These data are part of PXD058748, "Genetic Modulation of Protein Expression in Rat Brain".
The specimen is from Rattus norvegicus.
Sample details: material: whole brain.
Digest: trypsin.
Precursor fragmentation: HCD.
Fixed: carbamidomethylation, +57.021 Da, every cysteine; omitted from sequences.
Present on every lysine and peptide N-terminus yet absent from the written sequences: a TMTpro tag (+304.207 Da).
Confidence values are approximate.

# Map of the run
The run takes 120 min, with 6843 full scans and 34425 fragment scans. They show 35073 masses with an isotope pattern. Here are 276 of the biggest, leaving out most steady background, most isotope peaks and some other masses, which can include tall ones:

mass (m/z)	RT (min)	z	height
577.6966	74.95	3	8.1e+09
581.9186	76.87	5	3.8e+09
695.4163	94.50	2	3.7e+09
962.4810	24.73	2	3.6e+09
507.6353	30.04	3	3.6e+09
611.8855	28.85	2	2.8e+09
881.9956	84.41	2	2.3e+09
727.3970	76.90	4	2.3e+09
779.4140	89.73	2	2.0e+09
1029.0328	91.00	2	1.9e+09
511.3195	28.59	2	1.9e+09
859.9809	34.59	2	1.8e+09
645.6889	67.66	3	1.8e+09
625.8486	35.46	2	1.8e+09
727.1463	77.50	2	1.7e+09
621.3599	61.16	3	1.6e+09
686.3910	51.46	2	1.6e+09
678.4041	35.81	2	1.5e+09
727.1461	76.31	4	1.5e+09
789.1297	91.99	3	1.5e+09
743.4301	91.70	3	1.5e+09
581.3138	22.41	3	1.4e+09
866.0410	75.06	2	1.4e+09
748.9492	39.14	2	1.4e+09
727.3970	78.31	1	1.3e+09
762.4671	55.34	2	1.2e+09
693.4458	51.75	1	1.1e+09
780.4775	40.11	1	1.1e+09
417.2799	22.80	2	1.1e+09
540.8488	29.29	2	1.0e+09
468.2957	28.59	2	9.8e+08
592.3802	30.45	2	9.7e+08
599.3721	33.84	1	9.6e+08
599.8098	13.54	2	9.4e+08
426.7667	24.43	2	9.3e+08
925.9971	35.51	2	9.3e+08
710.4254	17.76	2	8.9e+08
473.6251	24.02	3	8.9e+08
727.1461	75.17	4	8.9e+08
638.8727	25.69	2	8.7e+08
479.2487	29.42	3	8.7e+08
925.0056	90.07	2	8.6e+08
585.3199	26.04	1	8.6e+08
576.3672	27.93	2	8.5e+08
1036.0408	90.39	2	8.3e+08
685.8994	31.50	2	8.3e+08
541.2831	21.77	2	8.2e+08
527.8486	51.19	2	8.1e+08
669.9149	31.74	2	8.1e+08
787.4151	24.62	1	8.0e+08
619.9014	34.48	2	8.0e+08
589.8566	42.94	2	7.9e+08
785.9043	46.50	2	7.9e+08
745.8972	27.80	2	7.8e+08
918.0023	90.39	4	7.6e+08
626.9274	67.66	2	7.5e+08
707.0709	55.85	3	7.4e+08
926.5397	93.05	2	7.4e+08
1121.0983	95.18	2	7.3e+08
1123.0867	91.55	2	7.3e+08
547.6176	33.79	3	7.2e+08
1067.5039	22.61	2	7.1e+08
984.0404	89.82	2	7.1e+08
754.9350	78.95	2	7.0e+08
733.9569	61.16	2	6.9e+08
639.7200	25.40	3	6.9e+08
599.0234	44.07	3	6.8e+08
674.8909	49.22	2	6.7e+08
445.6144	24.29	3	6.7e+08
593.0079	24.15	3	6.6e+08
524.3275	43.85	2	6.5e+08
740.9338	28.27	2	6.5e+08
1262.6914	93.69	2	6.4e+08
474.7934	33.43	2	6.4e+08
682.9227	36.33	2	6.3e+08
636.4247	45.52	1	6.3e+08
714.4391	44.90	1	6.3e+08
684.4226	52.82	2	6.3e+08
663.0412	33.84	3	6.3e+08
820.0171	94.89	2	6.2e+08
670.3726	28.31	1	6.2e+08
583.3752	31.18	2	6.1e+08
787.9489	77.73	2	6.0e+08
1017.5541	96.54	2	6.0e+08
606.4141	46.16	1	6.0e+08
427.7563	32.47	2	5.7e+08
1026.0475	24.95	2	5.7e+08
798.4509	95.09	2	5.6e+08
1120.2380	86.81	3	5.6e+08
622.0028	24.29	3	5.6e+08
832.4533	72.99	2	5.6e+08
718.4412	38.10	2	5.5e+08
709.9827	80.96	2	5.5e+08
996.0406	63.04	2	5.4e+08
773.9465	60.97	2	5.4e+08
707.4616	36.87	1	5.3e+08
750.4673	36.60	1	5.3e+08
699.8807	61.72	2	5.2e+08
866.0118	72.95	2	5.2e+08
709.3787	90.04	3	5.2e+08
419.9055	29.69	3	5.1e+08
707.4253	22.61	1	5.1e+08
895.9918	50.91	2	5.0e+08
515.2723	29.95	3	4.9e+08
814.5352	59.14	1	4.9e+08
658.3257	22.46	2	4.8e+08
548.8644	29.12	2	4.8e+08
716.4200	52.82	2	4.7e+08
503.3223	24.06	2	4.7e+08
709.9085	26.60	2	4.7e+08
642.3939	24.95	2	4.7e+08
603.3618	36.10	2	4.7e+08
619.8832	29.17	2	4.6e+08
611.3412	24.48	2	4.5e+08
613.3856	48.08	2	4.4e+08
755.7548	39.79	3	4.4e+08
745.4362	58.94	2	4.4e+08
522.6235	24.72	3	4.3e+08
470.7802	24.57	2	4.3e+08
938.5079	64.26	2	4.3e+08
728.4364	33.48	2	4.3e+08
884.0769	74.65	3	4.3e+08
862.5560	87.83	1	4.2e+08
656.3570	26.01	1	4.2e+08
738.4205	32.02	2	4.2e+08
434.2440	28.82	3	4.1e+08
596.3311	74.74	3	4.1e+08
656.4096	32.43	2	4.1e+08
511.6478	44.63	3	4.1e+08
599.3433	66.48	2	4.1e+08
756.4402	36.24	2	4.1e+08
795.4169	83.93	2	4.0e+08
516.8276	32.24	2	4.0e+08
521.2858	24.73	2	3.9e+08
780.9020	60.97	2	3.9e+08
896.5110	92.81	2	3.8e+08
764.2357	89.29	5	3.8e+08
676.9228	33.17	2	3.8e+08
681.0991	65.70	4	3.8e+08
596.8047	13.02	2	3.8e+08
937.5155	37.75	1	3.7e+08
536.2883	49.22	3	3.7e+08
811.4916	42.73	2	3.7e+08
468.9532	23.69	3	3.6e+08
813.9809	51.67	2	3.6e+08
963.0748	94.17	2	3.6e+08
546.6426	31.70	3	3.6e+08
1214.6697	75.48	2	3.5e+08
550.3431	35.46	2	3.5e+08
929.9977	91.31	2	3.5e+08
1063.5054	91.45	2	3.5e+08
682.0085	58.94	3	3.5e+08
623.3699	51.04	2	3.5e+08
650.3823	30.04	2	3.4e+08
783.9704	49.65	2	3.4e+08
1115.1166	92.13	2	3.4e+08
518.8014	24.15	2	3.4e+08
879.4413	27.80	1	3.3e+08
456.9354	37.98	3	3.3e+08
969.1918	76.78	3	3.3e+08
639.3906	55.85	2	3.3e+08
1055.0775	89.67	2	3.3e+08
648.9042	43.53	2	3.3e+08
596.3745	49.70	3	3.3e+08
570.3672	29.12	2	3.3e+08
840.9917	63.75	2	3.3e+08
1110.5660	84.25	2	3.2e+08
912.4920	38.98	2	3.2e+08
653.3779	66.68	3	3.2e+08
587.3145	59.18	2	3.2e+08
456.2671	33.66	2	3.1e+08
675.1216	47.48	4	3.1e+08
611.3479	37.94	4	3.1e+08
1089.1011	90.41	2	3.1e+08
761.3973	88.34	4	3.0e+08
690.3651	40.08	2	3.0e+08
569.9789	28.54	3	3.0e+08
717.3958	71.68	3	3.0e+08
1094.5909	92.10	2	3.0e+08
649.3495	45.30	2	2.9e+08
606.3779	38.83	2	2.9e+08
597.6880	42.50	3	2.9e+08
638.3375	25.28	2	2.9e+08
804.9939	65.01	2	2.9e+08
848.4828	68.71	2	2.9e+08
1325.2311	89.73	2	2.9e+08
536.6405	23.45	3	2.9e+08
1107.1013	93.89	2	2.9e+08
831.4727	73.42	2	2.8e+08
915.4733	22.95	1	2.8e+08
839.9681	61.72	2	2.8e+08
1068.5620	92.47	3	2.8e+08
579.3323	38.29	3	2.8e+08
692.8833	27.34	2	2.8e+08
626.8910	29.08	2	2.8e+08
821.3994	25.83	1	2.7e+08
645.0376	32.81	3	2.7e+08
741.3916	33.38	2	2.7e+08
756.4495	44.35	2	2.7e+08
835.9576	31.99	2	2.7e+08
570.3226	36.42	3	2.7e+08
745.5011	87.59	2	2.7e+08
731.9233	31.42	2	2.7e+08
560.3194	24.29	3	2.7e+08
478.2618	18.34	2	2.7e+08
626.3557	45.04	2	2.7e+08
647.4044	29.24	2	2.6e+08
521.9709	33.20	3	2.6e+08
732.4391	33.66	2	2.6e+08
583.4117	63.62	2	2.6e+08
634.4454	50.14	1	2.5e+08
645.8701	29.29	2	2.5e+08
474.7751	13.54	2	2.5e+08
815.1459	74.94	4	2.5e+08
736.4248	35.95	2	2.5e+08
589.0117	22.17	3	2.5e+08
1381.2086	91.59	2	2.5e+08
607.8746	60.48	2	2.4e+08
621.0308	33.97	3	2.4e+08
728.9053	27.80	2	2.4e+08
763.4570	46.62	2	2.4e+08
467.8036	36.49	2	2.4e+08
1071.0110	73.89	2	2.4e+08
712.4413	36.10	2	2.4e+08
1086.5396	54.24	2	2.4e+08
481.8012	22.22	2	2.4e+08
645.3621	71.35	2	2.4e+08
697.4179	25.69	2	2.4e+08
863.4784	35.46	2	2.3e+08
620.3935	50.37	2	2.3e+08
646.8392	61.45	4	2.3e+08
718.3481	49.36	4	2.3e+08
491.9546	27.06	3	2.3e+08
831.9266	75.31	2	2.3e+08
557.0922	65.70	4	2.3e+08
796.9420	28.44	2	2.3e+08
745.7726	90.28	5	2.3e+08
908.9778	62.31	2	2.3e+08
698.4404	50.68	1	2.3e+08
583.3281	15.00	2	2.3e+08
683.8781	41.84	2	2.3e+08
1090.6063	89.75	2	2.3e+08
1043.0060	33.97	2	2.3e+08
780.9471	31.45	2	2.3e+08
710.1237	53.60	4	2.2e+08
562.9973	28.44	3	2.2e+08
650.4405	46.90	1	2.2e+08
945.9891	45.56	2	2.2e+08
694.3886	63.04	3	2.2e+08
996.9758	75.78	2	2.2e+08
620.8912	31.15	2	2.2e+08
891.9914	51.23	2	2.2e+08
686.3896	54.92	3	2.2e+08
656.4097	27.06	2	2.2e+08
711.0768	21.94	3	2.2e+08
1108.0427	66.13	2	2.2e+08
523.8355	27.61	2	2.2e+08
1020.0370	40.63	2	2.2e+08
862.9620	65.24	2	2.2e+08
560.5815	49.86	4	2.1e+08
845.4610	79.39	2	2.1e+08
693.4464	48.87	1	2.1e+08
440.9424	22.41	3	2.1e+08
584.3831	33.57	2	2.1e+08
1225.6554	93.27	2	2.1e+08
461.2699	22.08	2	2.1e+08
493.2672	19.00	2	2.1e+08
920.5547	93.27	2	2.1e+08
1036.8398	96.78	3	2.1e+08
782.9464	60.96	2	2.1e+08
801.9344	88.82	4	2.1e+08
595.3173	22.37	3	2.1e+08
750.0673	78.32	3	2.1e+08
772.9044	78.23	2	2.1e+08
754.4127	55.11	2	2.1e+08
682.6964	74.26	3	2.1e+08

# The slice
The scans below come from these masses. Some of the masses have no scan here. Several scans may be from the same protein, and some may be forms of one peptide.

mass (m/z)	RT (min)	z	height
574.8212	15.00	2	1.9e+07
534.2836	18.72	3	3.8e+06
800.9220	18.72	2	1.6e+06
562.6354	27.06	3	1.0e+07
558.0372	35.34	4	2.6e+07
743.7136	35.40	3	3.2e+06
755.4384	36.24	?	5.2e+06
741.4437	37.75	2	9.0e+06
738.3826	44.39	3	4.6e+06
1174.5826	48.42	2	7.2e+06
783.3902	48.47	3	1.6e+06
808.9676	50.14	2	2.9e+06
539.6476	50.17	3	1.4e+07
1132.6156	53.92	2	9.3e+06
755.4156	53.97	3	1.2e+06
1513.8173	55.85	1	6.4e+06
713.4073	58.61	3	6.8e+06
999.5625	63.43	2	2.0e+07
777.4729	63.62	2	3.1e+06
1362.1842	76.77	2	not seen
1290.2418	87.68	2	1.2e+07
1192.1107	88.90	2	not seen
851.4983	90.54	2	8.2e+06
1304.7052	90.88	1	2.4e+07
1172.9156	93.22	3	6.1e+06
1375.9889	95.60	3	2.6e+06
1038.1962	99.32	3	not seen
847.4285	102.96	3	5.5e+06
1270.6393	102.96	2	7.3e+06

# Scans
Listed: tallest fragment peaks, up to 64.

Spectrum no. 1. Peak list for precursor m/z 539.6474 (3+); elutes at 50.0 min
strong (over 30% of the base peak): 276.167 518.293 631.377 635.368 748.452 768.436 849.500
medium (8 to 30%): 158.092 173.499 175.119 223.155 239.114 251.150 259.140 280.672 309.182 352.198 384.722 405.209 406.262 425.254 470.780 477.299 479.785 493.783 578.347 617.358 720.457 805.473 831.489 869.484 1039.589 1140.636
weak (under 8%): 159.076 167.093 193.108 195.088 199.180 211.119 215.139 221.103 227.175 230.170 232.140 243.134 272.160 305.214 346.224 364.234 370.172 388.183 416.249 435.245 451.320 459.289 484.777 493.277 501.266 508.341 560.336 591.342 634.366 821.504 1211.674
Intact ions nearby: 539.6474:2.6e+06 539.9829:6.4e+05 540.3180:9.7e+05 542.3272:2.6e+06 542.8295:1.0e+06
Fragment assignments: 175.119 y1, 276.167 y2, 405.209 y3, 518.293 y4, 631.377 y5, 768.436 y6, 384.722 y6++, 869.484 y7, 435.245 y7++, 1039.589 y9, 1140.636 y10, 1211.674 y11, 406.262 b1, 477.299 b2, 578.347 b3, 635.368 b4, 748.452 b5, 849.500 b6, 493.783 b7++, 158.092 y1-NH3, 259.140 y2-NH3, 388.183 y3-NH3, 501.266 y4-NH3, 459.289 b2-H2O, 560.336 b3-H2O, 617.358 b4-H2O, 831.489 b6-H2O, 484.777 b7-H2O++, 720.457 a5, 821.504 a6, 159.076 int TG, 199.180 int II-CO, 211.119 int TH-CO, 215.139 int LT, 221.103 int TH-H2O, 223.155 int HI-CO, 227.175 int II, 239.114 int TH, 243.134 int IE, 251.150 int HI, 272.160 int TGL, 352.198 int LTH, 364.234 int HII, 493.277 int HIIE, 305.214 tag ion
Top hit: TATGLTHIIETR - very strong, 99%

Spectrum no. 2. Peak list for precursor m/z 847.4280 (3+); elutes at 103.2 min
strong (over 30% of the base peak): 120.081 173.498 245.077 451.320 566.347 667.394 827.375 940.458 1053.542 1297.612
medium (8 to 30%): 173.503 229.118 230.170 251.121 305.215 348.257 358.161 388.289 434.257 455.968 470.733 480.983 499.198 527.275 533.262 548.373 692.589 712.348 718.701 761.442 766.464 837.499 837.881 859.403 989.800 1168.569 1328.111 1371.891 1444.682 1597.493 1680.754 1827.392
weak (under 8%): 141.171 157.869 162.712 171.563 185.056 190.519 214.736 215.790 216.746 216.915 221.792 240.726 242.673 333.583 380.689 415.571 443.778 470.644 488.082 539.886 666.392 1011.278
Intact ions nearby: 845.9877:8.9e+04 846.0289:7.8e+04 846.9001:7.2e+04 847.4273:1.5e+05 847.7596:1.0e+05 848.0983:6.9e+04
Fragment assignments: 451.320 y1, 566.347 y2, 667.394 y3, 766.464 y4, 837.499 y5, 434.257 b1, 712.348 b3, 827.375 b4, 940.458 b5, 1053.542 b6, 1168.569 b7, 1297.612 b8, 1444.682 b9, 229.118 int DL, 245.077 int DE, 358.161 int LDE, 120.081 imm F, 305.215 tag ion
Top hit: EYDDLLDEFMQAVTDK - very strong, 99%

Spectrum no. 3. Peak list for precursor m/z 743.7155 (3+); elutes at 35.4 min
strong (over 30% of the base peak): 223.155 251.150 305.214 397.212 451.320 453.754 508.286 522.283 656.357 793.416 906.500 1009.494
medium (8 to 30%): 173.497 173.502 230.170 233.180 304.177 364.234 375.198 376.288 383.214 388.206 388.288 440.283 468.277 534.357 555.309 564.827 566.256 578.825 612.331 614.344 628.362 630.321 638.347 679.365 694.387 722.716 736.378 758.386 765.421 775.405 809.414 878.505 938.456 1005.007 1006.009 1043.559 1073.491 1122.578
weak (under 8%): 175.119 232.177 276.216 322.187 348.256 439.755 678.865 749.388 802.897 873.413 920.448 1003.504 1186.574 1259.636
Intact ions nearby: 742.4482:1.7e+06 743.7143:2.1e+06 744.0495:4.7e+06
Fragment assignments: 451.320 y1, 758.386 y3, 873.413 y4, 1073.491 y6, 1186.574 y7, 468.277 b1, 555.309 b2, 656.357 b3, 793.416 b4, 397.212 b4++, 906.500 b5, 453.754 b5++, 1043.559 b6, 522.283 b6++, 578.825 b7++, 614.344 b8++, 678.865 b9++, 736.378 b10++, 534.357 y2-CH4SO, 694.387 y3-CH4SO, 809.414 y4-CH4SO, 938.456 y5-CH4SO, 1009.494 y6-CH4SO, 1122.578 y7-CH4SO, 1259.636 y8-CH4SO, 638.347 b3-H2O, 775.405 b4-H2O, 388.206 b4-H2O++, 440.283 a1, 628.362 a3, 765.421 a4, 878.505 a5, 223.155 int HL-CO, 251.150 int HL, 322.187 int HLA, 364.234 int LHL, 305.214 tag ion, 679.365 b9++ 13C
Top hit: YSTHLHLAEDCM(ox)K - very strong, 99%

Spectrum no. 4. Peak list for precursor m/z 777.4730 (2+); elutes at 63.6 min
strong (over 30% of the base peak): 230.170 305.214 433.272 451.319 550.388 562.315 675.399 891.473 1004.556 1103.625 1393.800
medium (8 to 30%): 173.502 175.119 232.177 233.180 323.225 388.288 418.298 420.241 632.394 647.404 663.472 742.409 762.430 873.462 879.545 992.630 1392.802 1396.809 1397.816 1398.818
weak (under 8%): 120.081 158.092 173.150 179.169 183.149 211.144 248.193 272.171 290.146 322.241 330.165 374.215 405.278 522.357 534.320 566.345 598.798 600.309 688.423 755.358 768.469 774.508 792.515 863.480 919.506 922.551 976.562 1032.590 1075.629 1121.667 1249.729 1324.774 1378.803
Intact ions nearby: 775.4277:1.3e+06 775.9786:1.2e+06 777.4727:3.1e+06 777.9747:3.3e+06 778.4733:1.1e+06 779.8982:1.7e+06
Fragment assignments: 451.319 y1, 550.388 y2, 663.472 y3, 792.515 y4, 879.545 y5, 992.630 y6, 1121.667 y7, 433.272 b1, 562.315 b2, 675.399 b3, 762.430 b4, 891.473 b5, 1004.556 b6, 1103.625 b7, 774.508 y4-H2O, 873.462 b5-H2O, 405.278 a1, 534.320 a2, 647.404 a3, 863.480 a5, 976.562 a6, 1075.629 a7, 768.469 precursor-H2O++, 330.165 int ELS, 305.214 tag ion
Top hit: QELSELVK - very strong, 99%

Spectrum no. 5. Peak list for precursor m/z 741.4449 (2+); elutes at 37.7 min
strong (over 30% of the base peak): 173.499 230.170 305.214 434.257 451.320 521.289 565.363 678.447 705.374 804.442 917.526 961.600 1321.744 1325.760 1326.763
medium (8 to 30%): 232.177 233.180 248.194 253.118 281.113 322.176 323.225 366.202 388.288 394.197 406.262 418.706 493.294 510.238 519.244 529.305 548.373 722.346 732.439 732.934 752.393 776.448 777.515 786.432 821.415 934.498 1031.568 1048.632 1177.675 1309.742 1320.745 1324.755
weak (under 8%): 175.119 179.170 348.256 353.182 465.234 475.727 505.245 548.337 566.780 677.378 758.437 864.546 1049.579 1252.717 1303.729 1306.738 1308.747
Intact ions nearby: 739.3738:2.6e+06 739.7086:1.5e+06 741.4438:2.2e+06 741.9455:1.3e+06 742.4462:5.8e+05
Fragment assignments: 451.320 y1, 565.363 y2, 678.447 y3, 777.515 y4, 864.546 y5, 961.600 y6, 1048.632 y7, 434.257 b1, 521.289 b2, 705.374 b4, 804.442 b5, 917.526 b6, 1031.568 b7, 548.337 y2-NH3, 786.432 b5-H2O, 406.262 a1, 493.294 a2, 677.378 a4, 776.448 a5, 732.439 precursor-H2O++, 732.934 precursor-NH3++, 305.214 tag ion
Top hit: ESPSVLNK - very strong, 99%

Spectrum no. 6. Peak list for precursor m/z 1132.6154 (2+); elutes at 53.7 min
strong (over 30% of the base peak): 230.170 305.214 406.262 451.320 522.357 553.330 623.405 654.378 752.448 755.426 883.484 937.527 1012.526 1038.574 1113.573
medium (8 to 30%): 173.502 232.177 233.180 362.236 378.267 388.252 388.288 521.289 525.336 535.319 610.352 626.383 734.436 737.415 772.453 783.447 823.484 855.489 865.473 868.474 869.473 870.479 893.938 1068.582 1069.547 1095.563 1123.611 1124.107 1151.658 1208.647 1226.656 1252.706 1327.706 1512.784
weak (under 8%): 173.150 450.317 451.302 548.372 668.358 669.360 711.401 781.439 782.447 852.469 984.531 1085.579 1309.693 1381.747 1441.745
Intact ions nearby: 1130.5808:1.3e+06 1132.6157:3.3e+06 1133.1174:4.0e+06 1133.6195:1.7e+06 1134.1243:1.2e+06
Fragment assignments: 451.320 y1, 522.357 y2, 623.405 y3, 752.448 y4, 823.484 y5, 937.527 y6, 1038.574 y7, 1151.658 y8, 1252.706 y9, 1381.747 y10, 406.262 b1, 553.330 b2, 654.378 b3, 755.426 b4, 883.484 b5, 1012.526 b6, 1113.573 b7, 1226.656 b8, 1327.706 b9, 1441.745 b10, 1512.784 b11, 734.436 y4-H2O, 535.319 b2-H2O, 737.415 b4-H2O, 865.473 b5-H2O, 1095.563 b7-H2O, 1208.647 b8-H2O, 1309.693 b9-H2O, 378.267 a1, 525.336 a2, 626.383 a3, 855.489 a5, 984.531 a6, 1085.579 a7, 1123.611 precursor-H2O++, 1124.107 precursor-NH3++, 305.214 tag ion
Top hit: TFTTQETITNAETAK - very strong, 99%

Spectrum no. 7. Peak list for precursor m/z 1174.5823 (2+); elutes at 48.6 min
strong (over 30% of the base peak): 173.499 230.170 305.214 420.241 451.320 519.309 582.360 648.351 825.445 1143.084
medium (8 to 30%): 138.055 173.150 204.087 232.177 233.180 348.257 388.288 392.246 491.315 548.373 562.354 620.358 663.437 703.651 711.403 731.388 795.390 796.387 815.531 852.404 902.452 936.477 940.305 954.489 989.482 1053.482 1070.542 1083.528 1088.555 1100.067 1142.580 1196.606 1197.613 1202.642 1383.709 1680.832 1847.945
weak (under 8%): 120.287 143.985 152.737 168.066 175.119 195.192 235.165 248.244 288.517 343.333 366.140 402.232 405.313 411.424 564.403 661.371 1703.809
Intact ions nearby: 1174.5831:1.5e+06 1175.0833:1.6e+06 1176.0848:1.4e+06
Fragment assignments: 451.320 y1, 582.360 y2, 711.403 y3, 825.445 y4, 954.489 y5, 1083.528 y6, 1196.606 y7, 420.241 b1, 519.309 b2, 648.351 b3, 795.390 b4, 852.404 b5, 1053.482 b7, 936.477 y5-H2O, 731.388 b4-CH4SO, 902.452 b6-CH4SO, 989.482 b7-CH4SO, 1088.555 b8-CH4SO, 392.246 a1, 491.315 a2, 620.358 a3, 1142.580 precursor-CH4SO++, 305.214 tag ion, 1197.613 y7 13C
Top hit: DVEM(ox)GNSVIEENEMK - very strong, 99%

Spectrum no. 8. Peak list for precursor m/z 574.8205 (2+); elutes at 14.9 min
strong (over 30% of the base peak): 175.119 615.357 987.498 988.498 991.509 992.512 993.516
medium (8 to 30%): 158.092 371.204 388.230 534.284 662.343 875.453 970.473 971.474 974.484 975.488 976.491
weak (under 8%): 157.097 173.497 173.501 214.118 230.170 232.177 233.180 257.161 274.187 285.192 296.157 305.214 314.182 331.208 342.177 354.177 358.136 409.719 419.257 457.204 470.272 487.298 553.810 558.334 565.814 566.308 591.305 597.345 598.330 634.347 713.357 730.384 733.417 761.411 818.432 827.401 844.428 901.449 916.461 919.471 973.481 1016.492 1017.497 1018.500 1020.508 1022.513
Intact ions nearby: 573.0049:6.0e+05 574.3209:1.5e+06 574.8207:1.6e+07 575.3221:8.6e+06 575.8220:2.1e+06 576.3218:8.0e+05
Fragment assignments: 175.119 y1, 274.187 y2, 331.208 y3, 388.230 y4, 487.298 y5, 558.334 y6, 615.357 y7, 730.384 y8, 419.257 b1, 534.284 b2, 591.305 b3, 662.343 b4, 761.411 b5, 818.432 b6, 875.453 b7, 158.092 y1-NH3, 257.161 y2-NH3, 314.182 y3-NH3, 371.204 y4-NH3, 470.272 y5-NH3, 598.330 y7-NH3, 713.357 y8-NH3, 634.347 a4, 733.417 a5, 565.814 precursor-H2O++, 566.308 precursor-NH3++, 157.097 int VG, 214.118 int VGG, 305.214 tag ion
Top hit: NDGAVGGVR - very strong, 99%

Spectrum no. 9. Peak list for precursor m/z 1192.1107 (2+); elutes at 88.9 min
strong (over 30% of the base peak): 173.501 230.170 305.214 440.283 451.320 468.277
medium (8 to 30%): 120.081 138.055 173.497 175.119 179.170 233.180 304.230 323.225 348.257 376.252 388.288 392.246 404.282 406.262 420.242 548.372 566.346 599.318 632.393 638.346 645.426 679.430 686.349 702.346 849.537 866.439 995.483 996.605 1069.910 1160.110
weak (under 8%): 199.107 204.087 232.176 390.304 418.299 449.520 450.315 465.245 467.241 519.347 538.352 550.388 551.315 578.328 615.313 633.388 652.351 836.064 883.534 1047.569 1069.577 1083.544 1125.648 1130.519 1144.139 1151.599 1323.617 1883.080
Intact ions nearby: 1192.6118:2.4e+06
Fragment assignments: 451.320 y1, 566.346 y2, 679.430 y3, 849.537 y5, 996.605 y6, 1125.648 y7, 468.277 b1, 599.318 b2, 686.349 b3, 1130.519 b7, 866.439 b5-CH4SO, 995.483 b6-CH4SO, 1323.617 b9-CH4SO, 440.283 a1, 1160.110 precursor-CH4SO++, 120.081 imm F, 305.214 tag ion
Top hit: YMSPM(ox)EAQEFGILDK - strong, 95%

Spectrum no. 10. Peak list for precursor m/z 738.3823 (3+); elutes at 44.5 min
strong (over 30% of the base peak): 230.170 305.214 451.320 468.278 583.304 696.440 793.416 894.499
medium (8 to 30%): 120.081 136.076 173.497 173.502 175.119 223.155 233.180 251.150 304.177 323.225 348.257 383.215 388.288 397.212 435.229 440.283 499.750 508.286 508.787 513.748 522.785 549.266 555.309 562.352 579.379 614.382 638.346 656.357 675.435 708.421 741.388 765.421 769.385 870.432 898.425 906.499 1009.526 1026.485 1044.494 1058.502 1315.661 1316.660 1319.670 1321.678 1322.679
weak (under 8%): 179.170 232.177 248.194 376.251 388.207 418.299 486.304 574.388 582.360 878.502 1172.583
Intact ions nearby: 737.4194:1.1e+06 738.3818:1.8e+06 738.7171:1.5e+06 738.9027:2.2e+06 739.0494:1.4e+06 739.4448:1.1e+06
Against scan 3, this peptide measures about 16.00 Da lighter. Shared peaks include scan 3's b1, b2, b3, b4, b4++, b5 and y1.
Fragment assignments: 451.320 y1, 582.360 y2, 468.278 b1, 555.309 b2, 656.357 b3, 793.416 b4, 397.212 b4++, 906.499 b5, 638.346 b3-H2O, 388.207 b4-H2O++, 440.283 a1, 765.421 a4, 878.502 a5, 136.076 imm Y, 305.214 tag ion
Top hit: YSTHLHLAEDCMK - very strong, 99%

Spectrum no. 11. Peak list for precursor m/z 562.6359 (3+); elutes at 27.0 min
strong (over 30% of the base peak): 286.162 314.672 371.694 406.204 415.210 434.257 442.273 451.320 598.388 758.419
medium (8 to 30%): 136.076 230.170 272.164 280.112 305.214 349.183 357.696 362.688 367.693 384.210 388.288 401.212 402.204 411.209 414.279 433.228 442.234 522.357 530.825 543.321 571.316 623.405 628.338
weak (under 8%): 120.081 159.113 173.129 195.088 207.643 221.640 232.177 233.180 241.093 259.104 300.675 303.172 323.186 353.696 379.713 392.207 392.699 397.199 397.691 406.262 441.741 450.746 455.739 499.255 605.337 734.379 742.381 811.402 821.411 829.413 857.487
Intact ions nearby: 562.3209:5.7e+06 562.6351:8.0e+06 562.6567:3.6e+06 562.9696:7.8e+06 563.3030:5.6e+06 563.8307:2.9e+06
Fragment assignments: 451.320 y1, 598.388 y2, 758.419 y3, 379.713 y3++, 857.487 y4, 434.257 b1, 571.316 b2, 286.162 b2++, 628.338 b3, 314.672 b3++, 742.381 b4, 371.694 b4++, 829.413 b5, 415.210 b5++, 362.688 b4-H2O++, 811.402 b5-H2O, 406.204 b5-H2O++, 455.739 b6-H2O++, 406.262 a1, 543.321 a2, 195.088 int HG, 241.093 int GNS-H2O, 259.104 int GNS, 120.081 imm F, 305.214 tag ion
Top hit: EHGNSVCFK - very strong, 99%

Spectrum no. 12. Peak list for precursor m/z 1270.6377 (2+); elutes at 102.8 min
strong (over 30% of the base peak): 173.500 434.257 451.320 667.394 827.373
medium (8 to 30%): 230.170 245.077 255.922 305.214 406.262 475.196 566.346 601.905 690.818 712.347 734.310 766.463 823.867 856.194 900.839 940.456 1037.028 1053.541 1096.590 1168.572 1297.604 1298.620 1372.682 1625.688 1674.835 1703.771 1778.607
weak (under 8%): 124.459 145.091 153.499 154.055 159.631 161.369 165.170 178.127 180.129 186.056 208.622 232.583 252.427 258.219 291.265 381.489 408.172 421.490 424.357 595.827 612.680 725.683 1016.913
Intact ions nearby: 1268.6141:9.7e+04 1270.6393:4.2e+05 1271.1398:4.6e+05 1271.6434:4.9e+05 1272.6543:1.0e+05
The same neutral mass as scan 2, in a different charge state and at about the same time. Shared peaks include that scan's b5, b6, b7, b8, y1, y2, y3 and y4.
Fragment assignments: 451.320 y1, 566.346 y2, 667.394 y3, 766.463 y4, 1096.590 y7, 434.257 b1, 712.347 b3, 827.373 b4, 940.456 b5, 1053.541 b6, 1168.572 b7, 1297.604 b8, 1703.771 b11, 406.262 a1, 245.077 int DE, 305.214 tag ion
Top hit: EYDDLLDEFMQAVTDK - very strong, 99%

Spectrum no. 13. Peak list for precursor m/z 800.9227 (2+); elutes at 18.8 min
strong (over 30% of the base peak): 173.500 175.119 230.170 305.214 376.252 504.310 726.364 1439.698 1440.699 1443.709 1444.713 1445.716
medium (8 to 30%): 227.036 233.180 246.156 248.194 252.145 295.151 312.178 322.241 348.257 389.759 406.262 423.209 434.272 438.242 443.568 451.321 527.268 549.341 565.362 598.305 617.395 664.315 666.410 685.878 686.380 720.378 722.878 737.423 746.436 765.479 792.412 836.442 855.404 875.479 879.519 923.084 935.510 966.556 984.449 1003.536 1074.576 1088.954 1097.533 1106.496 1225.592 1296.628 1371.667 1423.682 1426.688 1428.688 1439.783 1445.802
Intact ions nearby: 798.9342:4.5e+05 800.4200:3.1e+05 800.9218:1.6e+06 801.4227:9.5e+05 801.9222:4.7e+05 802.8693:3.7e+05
Fragment assignments: 175.119 y1, 312.178 y2, 527.268 y4, 598.305 y5, 726.364 y6, 855.404 y7, 984.449 y8, 1097.533 y9, 1225.592 y10, 376.252 b1, 504.310 b2, 617.395 b3, 746.436 b4, 875.479 b5, 1003.536 b6, 1074.576 b7, 295.151 y2-NH3, 423.209 y3-NH3, 348.257 a1, 792.412 precursor-NH3++, 305.214 tag ion
Top hit: AQLEEQASQHR - very strong, 99%
Probably co-isolated: TQTSNVTNK [z=2] - 451.321 y1, 565.362 y2, 666.410 y3, 765.479 y4, 836.442 b5, 879.519 y5, 935.510 b6, 966.556 y6

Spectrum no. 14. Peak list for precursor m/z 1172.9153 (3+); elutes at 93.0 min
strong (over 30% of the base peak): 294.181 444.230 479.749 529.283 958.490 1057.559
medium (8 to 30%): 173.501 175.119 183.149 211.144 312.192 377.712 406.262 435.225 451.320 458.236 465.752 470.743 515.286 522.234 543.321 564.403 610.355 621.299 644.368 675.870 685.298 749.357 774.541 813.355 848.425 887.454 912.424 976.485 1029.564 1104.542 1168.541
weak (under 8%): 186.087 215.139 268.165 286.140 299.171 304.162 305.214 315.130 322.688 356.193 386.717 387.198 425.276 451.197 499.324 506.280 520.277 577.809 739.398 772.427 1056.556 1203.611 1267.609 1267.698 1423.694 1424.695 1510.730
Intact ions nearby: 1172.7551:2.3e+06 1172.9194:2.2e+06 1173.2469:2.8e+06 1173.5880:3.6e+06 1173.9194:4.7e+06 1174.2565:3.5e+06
Fragment assignments: 175.119 y1, 304.162 y2, 451.197 y3, 522.234 y4, 685.298 y5, 813.355 y6, 912.424 y7, 1168.541 y9, 1267.609 y10, 406.262 b1, 543.321 b2, 644.368 b3, 322.688 b3++, 772.427 b4, 386.717 b4++, 887.454 b5, 444.230 b5++, 958.490 b6, 479.749 b6++, 1057.559 b7, 529.283 b7++, 577.809 b8++, 1267.698 b9, 387.198 y3-CH4SO, 458.236 y4-CH4SO, 621.299 y5-CH4SO, 749.357 y6-CH4SO, 848.425 y7-CH4SO, 976.485 y8-CH4SO, 1104.542 y9-CH4SO, 1203.611 y10-CH4SO, 1423.694 y12-CH4SO, 1510.730 y13-CH4SO, 377.712 b4-H2O++, 435.225 b5-H2O++, 470.743 b6-H2O++, 520.277 b7-H2O++, 675.870 b10-H2O++, 1029.564 a7, 183.149 int PL-CO, 186.087 int GQ, 211.144 int PL, 215.139 int LT, 268.165 int AVP, 286.140 int DAV, 294.181 int PLT-H2O, 299.171 int LGQ, 312.192 int PLT, 315.130 int QDA, 356.193 int VQQ, 425.276 int PLTL, 610.355 int PLTLGQ, 305.214 tag ion, 1424.695 y12-CH4SO 13C
Top hit: THTQDAVPLTLGQEFSGYVQQVQYAM(ox)ER - very strong, 99%

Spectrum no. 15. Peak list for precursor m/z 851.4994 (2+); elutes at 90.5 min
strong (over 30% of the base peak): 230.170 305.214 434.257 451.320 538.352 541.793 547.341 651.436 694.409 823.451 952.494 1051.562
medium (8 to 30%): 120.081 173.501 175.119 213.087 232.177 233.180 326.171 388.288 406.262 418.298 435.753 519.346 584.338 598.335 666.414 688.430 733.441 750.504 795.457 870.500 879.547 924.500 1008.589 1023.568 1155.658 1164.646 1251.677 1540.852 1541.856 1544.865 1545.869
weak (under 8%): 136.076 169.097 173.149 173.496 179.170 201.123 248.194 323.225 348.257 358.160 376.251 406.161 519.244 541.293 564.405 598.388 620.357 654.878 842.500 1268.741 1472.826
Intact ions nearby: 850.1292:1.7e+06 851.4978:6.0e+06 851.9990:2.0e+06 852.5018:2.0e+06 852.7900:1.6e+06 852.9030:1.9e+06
Fragment assignments: 451.320 y1, 538.352 y2, 651.436 y3, 750.504 y4, 879.547 y5, 1008.589 y6, 1155.658 y7, 1268.741 y8, 434.257 b1, 547.341 b2, 694.409 b3, 823.451 b4, 952.494 b5, 1051.562 b6, 1164.646 b7, 1251.677 b8, 406.262 a1, 519.346 a2, 666.414 a3, 795.457 a4, 924.500 a5, 1023.568 a6, 842.500 precursor-H2O++, 201.123 int IS, 358.160 int EEV, 406.161 int FEE, 519.244 int LFEE, 120.081 imm F, 305.214 tag ion
Top hit: ELFEEVISK - very strong, 99%

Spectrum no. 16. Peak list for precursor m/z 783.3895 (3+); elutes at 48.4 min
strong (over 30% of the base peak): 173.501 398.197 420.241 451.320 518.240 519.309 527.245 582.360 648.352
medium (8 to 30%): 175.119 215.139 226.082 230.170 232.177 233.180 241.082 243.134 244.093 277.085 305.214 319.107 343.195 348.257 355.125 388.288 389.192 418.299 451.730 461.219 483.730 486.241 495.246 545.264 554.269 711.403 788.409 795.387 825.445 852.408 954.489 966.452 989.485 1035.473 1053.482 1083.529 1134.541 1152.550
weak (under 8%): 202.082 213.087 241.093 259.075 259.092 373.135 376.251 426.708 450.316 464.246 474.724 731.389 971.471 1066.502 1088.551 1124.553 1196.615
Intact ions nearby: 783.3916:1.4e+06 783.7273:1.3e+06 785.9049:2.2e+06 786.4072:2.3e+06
The same neutral mass as scan 7, at another charge and at about the same time. Recurring here: scan 7's b7, y1, y2, y3, y4, y5, y6 and y7.
Fragment assignments: 451.320 y1, 582.360 y2, 711.403 y3, 825.445 y4, 954.489 y5, 1083.529 y6, 1196.615 y7, 420.241 b1, 519.309 b2, 648.352 b3, 795.387 b4, 852.408 b5, 966.452 b6, 1053.482 b7, 1152.550 b8, 1066.502 y6-NH3, 731.389 b4-CH4SO, 788.409 b5-CH4SO, 989.485 b7-CH4SO, 1035.473 b7-H2O, 1088.551 b8-CH4SO, 1134.541 b8-H2O, 1124.553 a8, 202.082 int NS, 215.139 int IE-CO, 226.082 int EN-H2O, 241.082 int EE-H2O, 243.134 int IE, 244.093 int EN, 259.075 int EM(ox)-H2O, 259.092 int EE, 277.085 int EM(ox), 319.107 int M(ox)GN, 355.125 int EEN-H2O, 373.135 int EEN, 305.214 tag ion
Top hit: DVEM(ox)GNSVIEENEMK - very strong, 99%

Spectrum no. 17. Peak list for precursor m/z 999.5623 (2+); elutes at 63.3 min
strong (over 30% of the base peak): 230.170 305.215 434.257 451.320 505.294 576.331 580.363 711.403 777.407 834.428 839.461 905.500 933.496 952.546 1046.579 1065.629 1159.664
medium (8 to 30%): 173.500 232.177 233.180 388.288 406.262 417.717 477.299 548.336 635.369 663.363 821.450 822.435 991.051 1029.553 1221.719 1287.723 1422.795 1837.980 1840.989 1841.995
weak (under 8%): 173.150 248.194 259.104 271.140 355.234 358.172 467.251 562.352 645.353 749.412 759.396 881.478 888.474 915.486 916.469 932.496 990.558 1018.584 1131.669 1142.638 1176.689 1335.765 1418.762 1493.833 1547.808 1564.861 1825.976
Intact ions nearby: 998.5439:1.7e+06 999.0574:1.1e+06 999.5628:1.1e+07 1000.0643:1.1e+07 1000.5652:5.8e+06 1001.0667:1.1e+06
Fragment assignments: 451.320 y1, 580.363 y2, 711.403 y3, 839.461 y4, 952.546 y5, 1065.629 y6, 1221.719 y8, 1335.765 y9, 1422.795 y10, 1493.833 y11, 1564.861 y12, 434.257 b1, 505.294 b2, 576.331 b3, 663.363 b4, 777.407 b5, 834.428 b6, 933.496 b7, 1046.579 b8, 1159.664 b9, 1287.723 b10, 1418.762 b11, 1547.808 b12, 562.352 y2-H2O, 821.450 y4-H2O, 822.435 y4-NH3, 645.353 b4-H2O, 759.396 b5-H2O, 915.486 b7-H2O, 916.469 b7-NH3, 1029.553 b8-NH3, 1142.638 b9-NH3, 406.262 a1, 477.299 a2, 548.336 a3, 635.369 a4, 749.412 a5, 905.500 a7, 1018.584 a8, 1131.669 a9, 990.558 precursor-H2O++, 991.051 precursor-NH3++, 259.104 int SNG, 271.140 int NGV, 355.234 int LIQ, 358.172 int SNGV, 305.215 tag ion
Top hit: EAASNGVLIQMEK - very strong, 99%

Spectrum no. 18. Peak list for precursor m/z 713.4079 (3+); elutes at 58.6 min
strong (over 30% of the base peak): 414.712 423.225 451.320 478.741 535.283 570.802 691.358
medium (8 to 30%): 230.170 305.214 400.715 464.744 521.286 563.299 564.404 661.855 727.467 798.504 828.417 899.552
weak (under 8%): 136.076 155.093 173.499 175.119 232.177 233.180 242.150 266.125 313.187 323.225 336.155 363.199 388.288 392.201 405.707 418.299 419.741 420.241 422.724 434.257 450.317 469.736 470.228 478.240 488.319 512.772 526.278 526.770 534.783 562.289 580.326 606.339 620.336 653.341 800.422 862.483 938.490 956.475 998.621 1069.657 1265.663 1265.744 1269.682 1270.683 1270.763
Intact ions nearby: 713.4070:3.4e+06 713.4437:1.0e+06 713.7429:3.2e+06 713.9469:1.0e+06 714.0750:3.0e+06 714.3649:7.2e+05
Fragment assignments: 451.320 y1, 564.404 y2, 727.467 y3, 798.504 y4, 899.552 y5, 998.621 y6, 1069.657 y7, 434.257 b1, 563.299 b2, 691.358 b3, 828.417 b4, 414.712 b4++, 956.475 b5, 478.741 b5++, 535.283 b6++, 570.802 b7++, 620.336 b8++, 405.707 b4-H2O++, 469.736 b5-H2O++, 470.228 b5-NH3++, 526.278 b6-H2O++, 526.770 b6-NH3++, 562.289 b7-NH3++, 661.855 b9-H2O++, 800.422 a4, 242.150 int QL, 266.125 int QH, 313.187 int QLA, 336.155 int TAY, 136.076 imm Y, 305.214 tag ion
Top hit: EEQHQLAVTAYIK - very strong, 99%

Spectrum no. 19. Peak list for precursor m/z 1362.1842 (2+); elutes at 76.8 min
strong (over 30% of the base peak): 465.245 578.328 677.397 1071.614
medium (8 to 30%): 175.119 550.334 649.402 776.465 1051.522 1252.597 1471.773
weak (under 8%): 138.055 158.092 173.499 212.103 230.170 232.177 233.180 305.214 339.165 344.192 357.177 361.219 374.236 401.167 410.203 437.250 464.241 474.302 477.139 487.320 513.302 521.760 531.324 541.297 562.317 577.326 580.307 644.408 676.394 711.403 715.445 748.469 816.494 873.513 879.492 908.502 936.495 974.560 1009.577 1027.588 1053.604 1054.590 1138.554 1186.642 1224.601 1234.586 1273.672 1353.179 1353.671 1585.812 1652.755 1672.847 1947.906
Fragment assignments: 175.119 y1, 361.219 y3, 474.302 y4, 531.324 y5, 644.408 y6, 715.445 y7, 816.494 y8, 873.513 y9, 974.560 y10, 1071.614 y11, 1186.642 y12, 1273.672 y13, 1471.773 y15, 1585.812 y16, 1672.847 y17, 1947.906 y19, 465.245 b1, 578.328 b2, 677.397 b3, 776.465 b4, 936.495 b5, 1051.522 b6, 1138.554 b7, 1252.597 b8, 1652.755 b12, 158.092 y1-NH3, 344.192 y3-NH3, 1053.604 y11-H2O, 1054.590 y11-NH3, 1234.586 b8-H2O, 437.250 a1, 550.334 a2, 649.402 a3, 748.469 a4, 908.502 a5, 1224.601 a8, 1353.179 precursor-H2O++, 1353.671 precursor-NH3++, 212.103 int NP, 357.177 int PTGT, 401.167 int PTSD, 477.139 int CDSN, 541.297 int PTGTAL, 305.214 tag ion
Top hit: CLVVCDSNPTSDPTGTALGISVR - very strong, 99%

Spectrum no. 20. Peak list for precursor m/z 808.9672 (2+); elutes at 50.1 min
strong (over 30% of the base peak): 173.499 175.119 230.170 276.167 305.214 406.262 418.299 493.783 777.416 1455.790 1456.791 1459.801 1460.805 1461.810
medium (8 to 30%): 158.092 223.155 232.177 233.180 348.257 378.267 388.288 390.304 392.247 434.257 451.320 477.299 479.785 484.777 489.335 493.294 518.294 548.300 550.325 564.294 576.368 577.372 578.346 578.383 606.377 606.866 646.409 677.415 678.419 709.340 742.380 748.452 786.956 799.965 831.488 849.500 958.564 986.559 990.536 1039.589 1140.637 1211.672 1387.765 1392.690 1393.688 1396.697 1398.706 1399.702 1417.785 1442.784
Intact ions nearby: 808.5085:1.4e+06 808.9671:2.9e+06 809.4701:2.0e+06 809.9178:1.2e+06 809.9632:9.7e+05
The same neutral mass as scan 1, at another charge and at about the same time. Recurring here: scan 1's b6, b7++, y1, y2, y4, y9, y10 and y11.
Fragment assignments: 175.119 y1, 276.167 y2, 518.294 y4, 1039.589 y9, 1140.637 y10, 1211.672 y11, 406.262 b1, 477.299 b2, 578.346 b3, 748.452 b5, 849.500 b6, 986.559 b7, 493.783 b7++, 550.325 b8++, 606.866 b9++, 158.092 y1-NH3, 831.488 b6-H2O, 484.777 b7-H2O++, 378.267 a1, 958.564 a7, 799.965 precursor-H2O++, 305.214 tag ion
Top hit: TATGLTHIIETR - very strong, 99%

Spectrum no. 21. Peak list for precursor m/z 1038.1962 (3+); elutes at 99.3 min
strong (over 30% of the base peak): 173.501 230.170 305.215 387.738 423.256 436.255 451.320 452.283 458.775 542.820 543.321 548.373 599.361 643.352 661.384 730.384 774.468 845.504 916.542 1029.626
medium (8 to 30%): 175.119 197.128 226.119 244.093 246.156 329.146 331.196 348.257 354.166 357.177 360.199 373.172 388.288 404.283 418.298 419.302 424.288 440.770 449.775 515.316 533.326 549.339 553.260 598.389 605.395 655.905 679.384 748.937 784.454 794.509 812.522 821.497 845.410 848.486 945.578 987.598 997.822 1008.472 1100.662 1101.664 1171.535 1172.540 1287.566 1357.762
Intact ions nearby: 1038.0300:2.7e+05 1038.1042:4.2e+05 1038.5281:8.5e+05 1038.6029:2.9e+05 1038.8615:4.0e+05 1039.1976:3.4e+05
Fragment assignments: 175.119 y1, 246.156 y2, 360.199 y3, 643.352 y6, 730.384 y7, 845.410 y8, 1008.472 y9, 1171.535 y10, 404.283 b1, 533.326 b2, 661.384 b3, 774.468 b4, 845.504 b5, 916.542 b6, 1029.626 b7, 1100.662 b8, 1357.762 b10, 515.316 b2-H2O, 329.146 int AQE, 357.177 int ELN, 305.215 tag ion, 1101.664 b8 13C
Top hit: VEQIAAIAQELNELDYYDSPSVNAR - very strong, 99%

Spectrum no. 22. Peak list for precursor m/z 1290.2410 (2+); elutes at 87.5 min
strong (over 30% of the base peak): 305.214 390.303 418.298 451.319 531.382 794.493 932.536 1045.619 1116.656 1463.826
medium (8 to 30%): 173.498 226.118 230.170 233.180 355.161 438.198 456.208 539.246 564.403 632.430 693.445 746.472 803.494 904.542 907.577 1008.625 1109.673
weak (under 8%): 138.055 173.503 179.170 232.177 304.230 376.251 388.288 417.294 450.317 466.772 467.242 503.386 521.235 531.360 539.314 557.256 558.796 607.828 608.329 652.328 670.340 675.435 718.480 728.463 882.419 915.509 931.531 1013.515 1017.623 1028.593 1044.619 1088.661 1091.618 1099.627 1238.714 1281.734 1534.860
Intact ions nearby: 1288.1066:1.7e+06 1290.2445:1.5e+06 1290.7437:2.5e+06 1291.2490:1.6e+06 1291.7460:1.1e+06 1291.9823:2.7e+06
Fragment assignments: 451.319 y1, 564.403 y2, 693.445 y3, 794.493 y4, 907.577 y5, 1008.625 y6, 1109.673 y7, 1238.714 y8, 1463.826 y10, 1534.860 y11, 418.298 b1, 531.382 b2, 632.430 b3, 746.472 b4, 803.494 b5, 932.536 b6, 1045.619 b7, 1116.656 b8, 675.435 y3-H2O, 728.463 b4-H2O, 915.509 b6-NH3, 1028.593 b7-NH3, 1099.627 b8-NH3, 390.303 a1, 503.386 a2, 718.480 a4, 904.542 a6, 1017.623 a7, 1088.661 a8, 1281.734 precursor-NH3++, 226.118 int PQ, 355.161 int PQE, 456.208 int PQET, 557.256 int PQETT, 670.340 int PQETTI, 305.214 tag ion
Top hit: IITNGELAPQETTITEIK - very strong, 99%

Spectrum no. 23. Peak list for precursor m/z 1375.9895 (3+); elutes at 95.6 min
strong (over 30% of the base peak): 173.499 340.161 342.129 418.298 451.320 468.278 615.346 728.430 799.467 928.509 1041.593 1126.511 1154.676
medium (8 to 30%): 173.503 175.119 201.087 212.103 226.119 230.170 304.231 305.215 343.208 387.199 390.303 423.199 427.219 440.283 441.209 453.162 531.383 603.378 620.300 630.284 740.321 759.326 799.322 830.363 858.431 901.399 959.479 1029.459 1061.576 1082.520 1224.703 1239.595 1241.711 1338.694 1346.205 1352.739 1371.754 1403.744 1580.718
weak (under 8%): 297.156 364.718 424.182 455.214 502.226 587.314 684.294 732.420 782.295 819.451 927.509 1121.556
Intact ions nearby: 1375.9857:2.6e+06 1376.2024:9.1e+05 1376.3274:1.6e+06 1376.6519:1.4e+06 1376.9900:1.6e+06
Fragment assignments: 175.119 y1, 468.278 b1, 615.346 b2, 728.430 b3, 799.467 b4, 928.509 b5, 1041.593 b6, 1154.676 b7, 1241.711 b8, 387.199 y3-CH4SO, 502.226 y4-CH4SO, 630.284 y5-CH4SO, 759.326 y6-CH4SO, 830.363 y7-CH4SO, 901.399 y8-CH4SO, 1029.459 y9-CH4SO, 1126.511 y10-CH4SO, 1239.595 y11-CH4SO, 1580.718 y14-CH4SO, 1352.739 b9-H2O, 440.283 a1, 297.156 int PQA, 340.161 int PNQ, 342.129 int PED, 427.219 int LSEP, 441.209 int PNQT, 455.214 int PEDL, 684.294 int PNQTEN, 305.215 tag ion
Top hit: YFLAELLSEPNQTENDALEPEDLPQAAEQDEM(ox)R - strong, 90%

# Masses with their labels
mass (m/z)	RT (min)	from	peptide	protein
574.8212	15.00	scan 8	NDGAVGGVR	Clip2
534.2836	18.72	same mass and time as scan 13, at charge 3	AQLEEQASQHR	Clip2
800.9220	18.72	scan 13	AQLEEQASQHR	Clip2
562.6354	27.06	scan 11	EHGNSVCFK	Hcn1
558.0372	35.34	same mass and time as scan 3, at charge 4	YSTHLHLAEDCM(ox)K	Stxbp1
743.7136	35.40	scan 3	YSTHLHLAEDCM(ox)K	Stxbp1
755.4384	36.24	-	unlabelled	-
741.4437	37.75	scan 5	ESPSVLNK	Hcn1
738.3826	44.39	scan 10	YSTHLHLAEDCMK	Stxbp1
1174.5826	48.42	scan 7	DVEM(ox)GNSVIEENEMK	Slc1a3
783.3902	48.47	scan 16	DVEM(ox)GNSVIEENEMK	Slc1a3
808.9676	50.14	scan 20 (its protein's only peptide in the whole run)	TATGLTHIIETR	Vps13c (rests on one peptide)
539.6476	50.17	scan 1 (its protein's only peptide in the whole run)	TATGLTHIIETR	Vps13c (rests on one peptide)
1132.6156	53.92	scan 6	TFTTQETITNAETAK	Gpi
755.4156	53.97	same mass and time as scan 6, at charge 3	TFTTQETITNAETAK	Gpi
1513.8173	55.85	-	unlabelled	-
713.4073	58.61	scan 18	EEQHQLAVTAYIK	Eif3a
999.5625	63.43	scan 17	EAASNGVLIQMEK	Cbln1
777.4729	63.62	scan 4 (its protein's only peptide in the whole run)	QELSELVK	Kcnt1 (rests on one peptide)
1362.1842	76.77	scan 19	CLVVCDSNPTSDPTGTALGISVR	Cbln1
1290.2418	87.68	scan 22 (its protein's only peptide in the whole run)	IITNGELAPQETTITEIK	Ak5 (rests on one peptide)
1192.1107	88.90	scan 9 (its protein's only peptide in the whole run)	YMSPM(ox)EAQEFGILDK	Clpp (rests on one peptide)
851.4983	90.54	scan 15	ELFEEVISK	Ube4b
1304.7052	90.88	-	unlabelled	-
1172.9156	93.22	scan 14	THTQDAVPLTLGQEFSGYVQQVQYAM(ox)ER	Fh
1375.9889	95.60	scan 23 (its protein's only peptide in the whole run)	YFLAELLSEPNQTENDALEPEDLPQAAEQDEM(ox)R	Sst (rests on one peptide)
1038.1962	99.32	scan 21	VEQIAAIAQELNELDYYDSPSVNAR	Actn1
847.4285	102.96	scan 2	EYDDLLDEFMQAVTDK	Me3
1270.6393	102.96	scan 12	EYDDLLDEFMQAVTDK	Me3

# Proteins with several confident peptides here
- Scans 5 and 11: 2 peptides of Potassium/sodium hyperpolarization-activated cyclic nucleotide-gated channel 1 (Hcn1, Q9JKB0). These scans cover residues 49-57 and 882-889 of its 902 residues.
- Scans 8 and 13: 2 peptides of CAP-GLY domain containing linker protein 2 (Clip2, G3V949). These scans cover residues 121-129 and 706-716 of its 1047 residues.
- Scans 17 and 19: 2 peptides of Cerebellin-1 (Cbln1, P63182). These scans cover residues 34-56 and 151-163 of its 193 residues.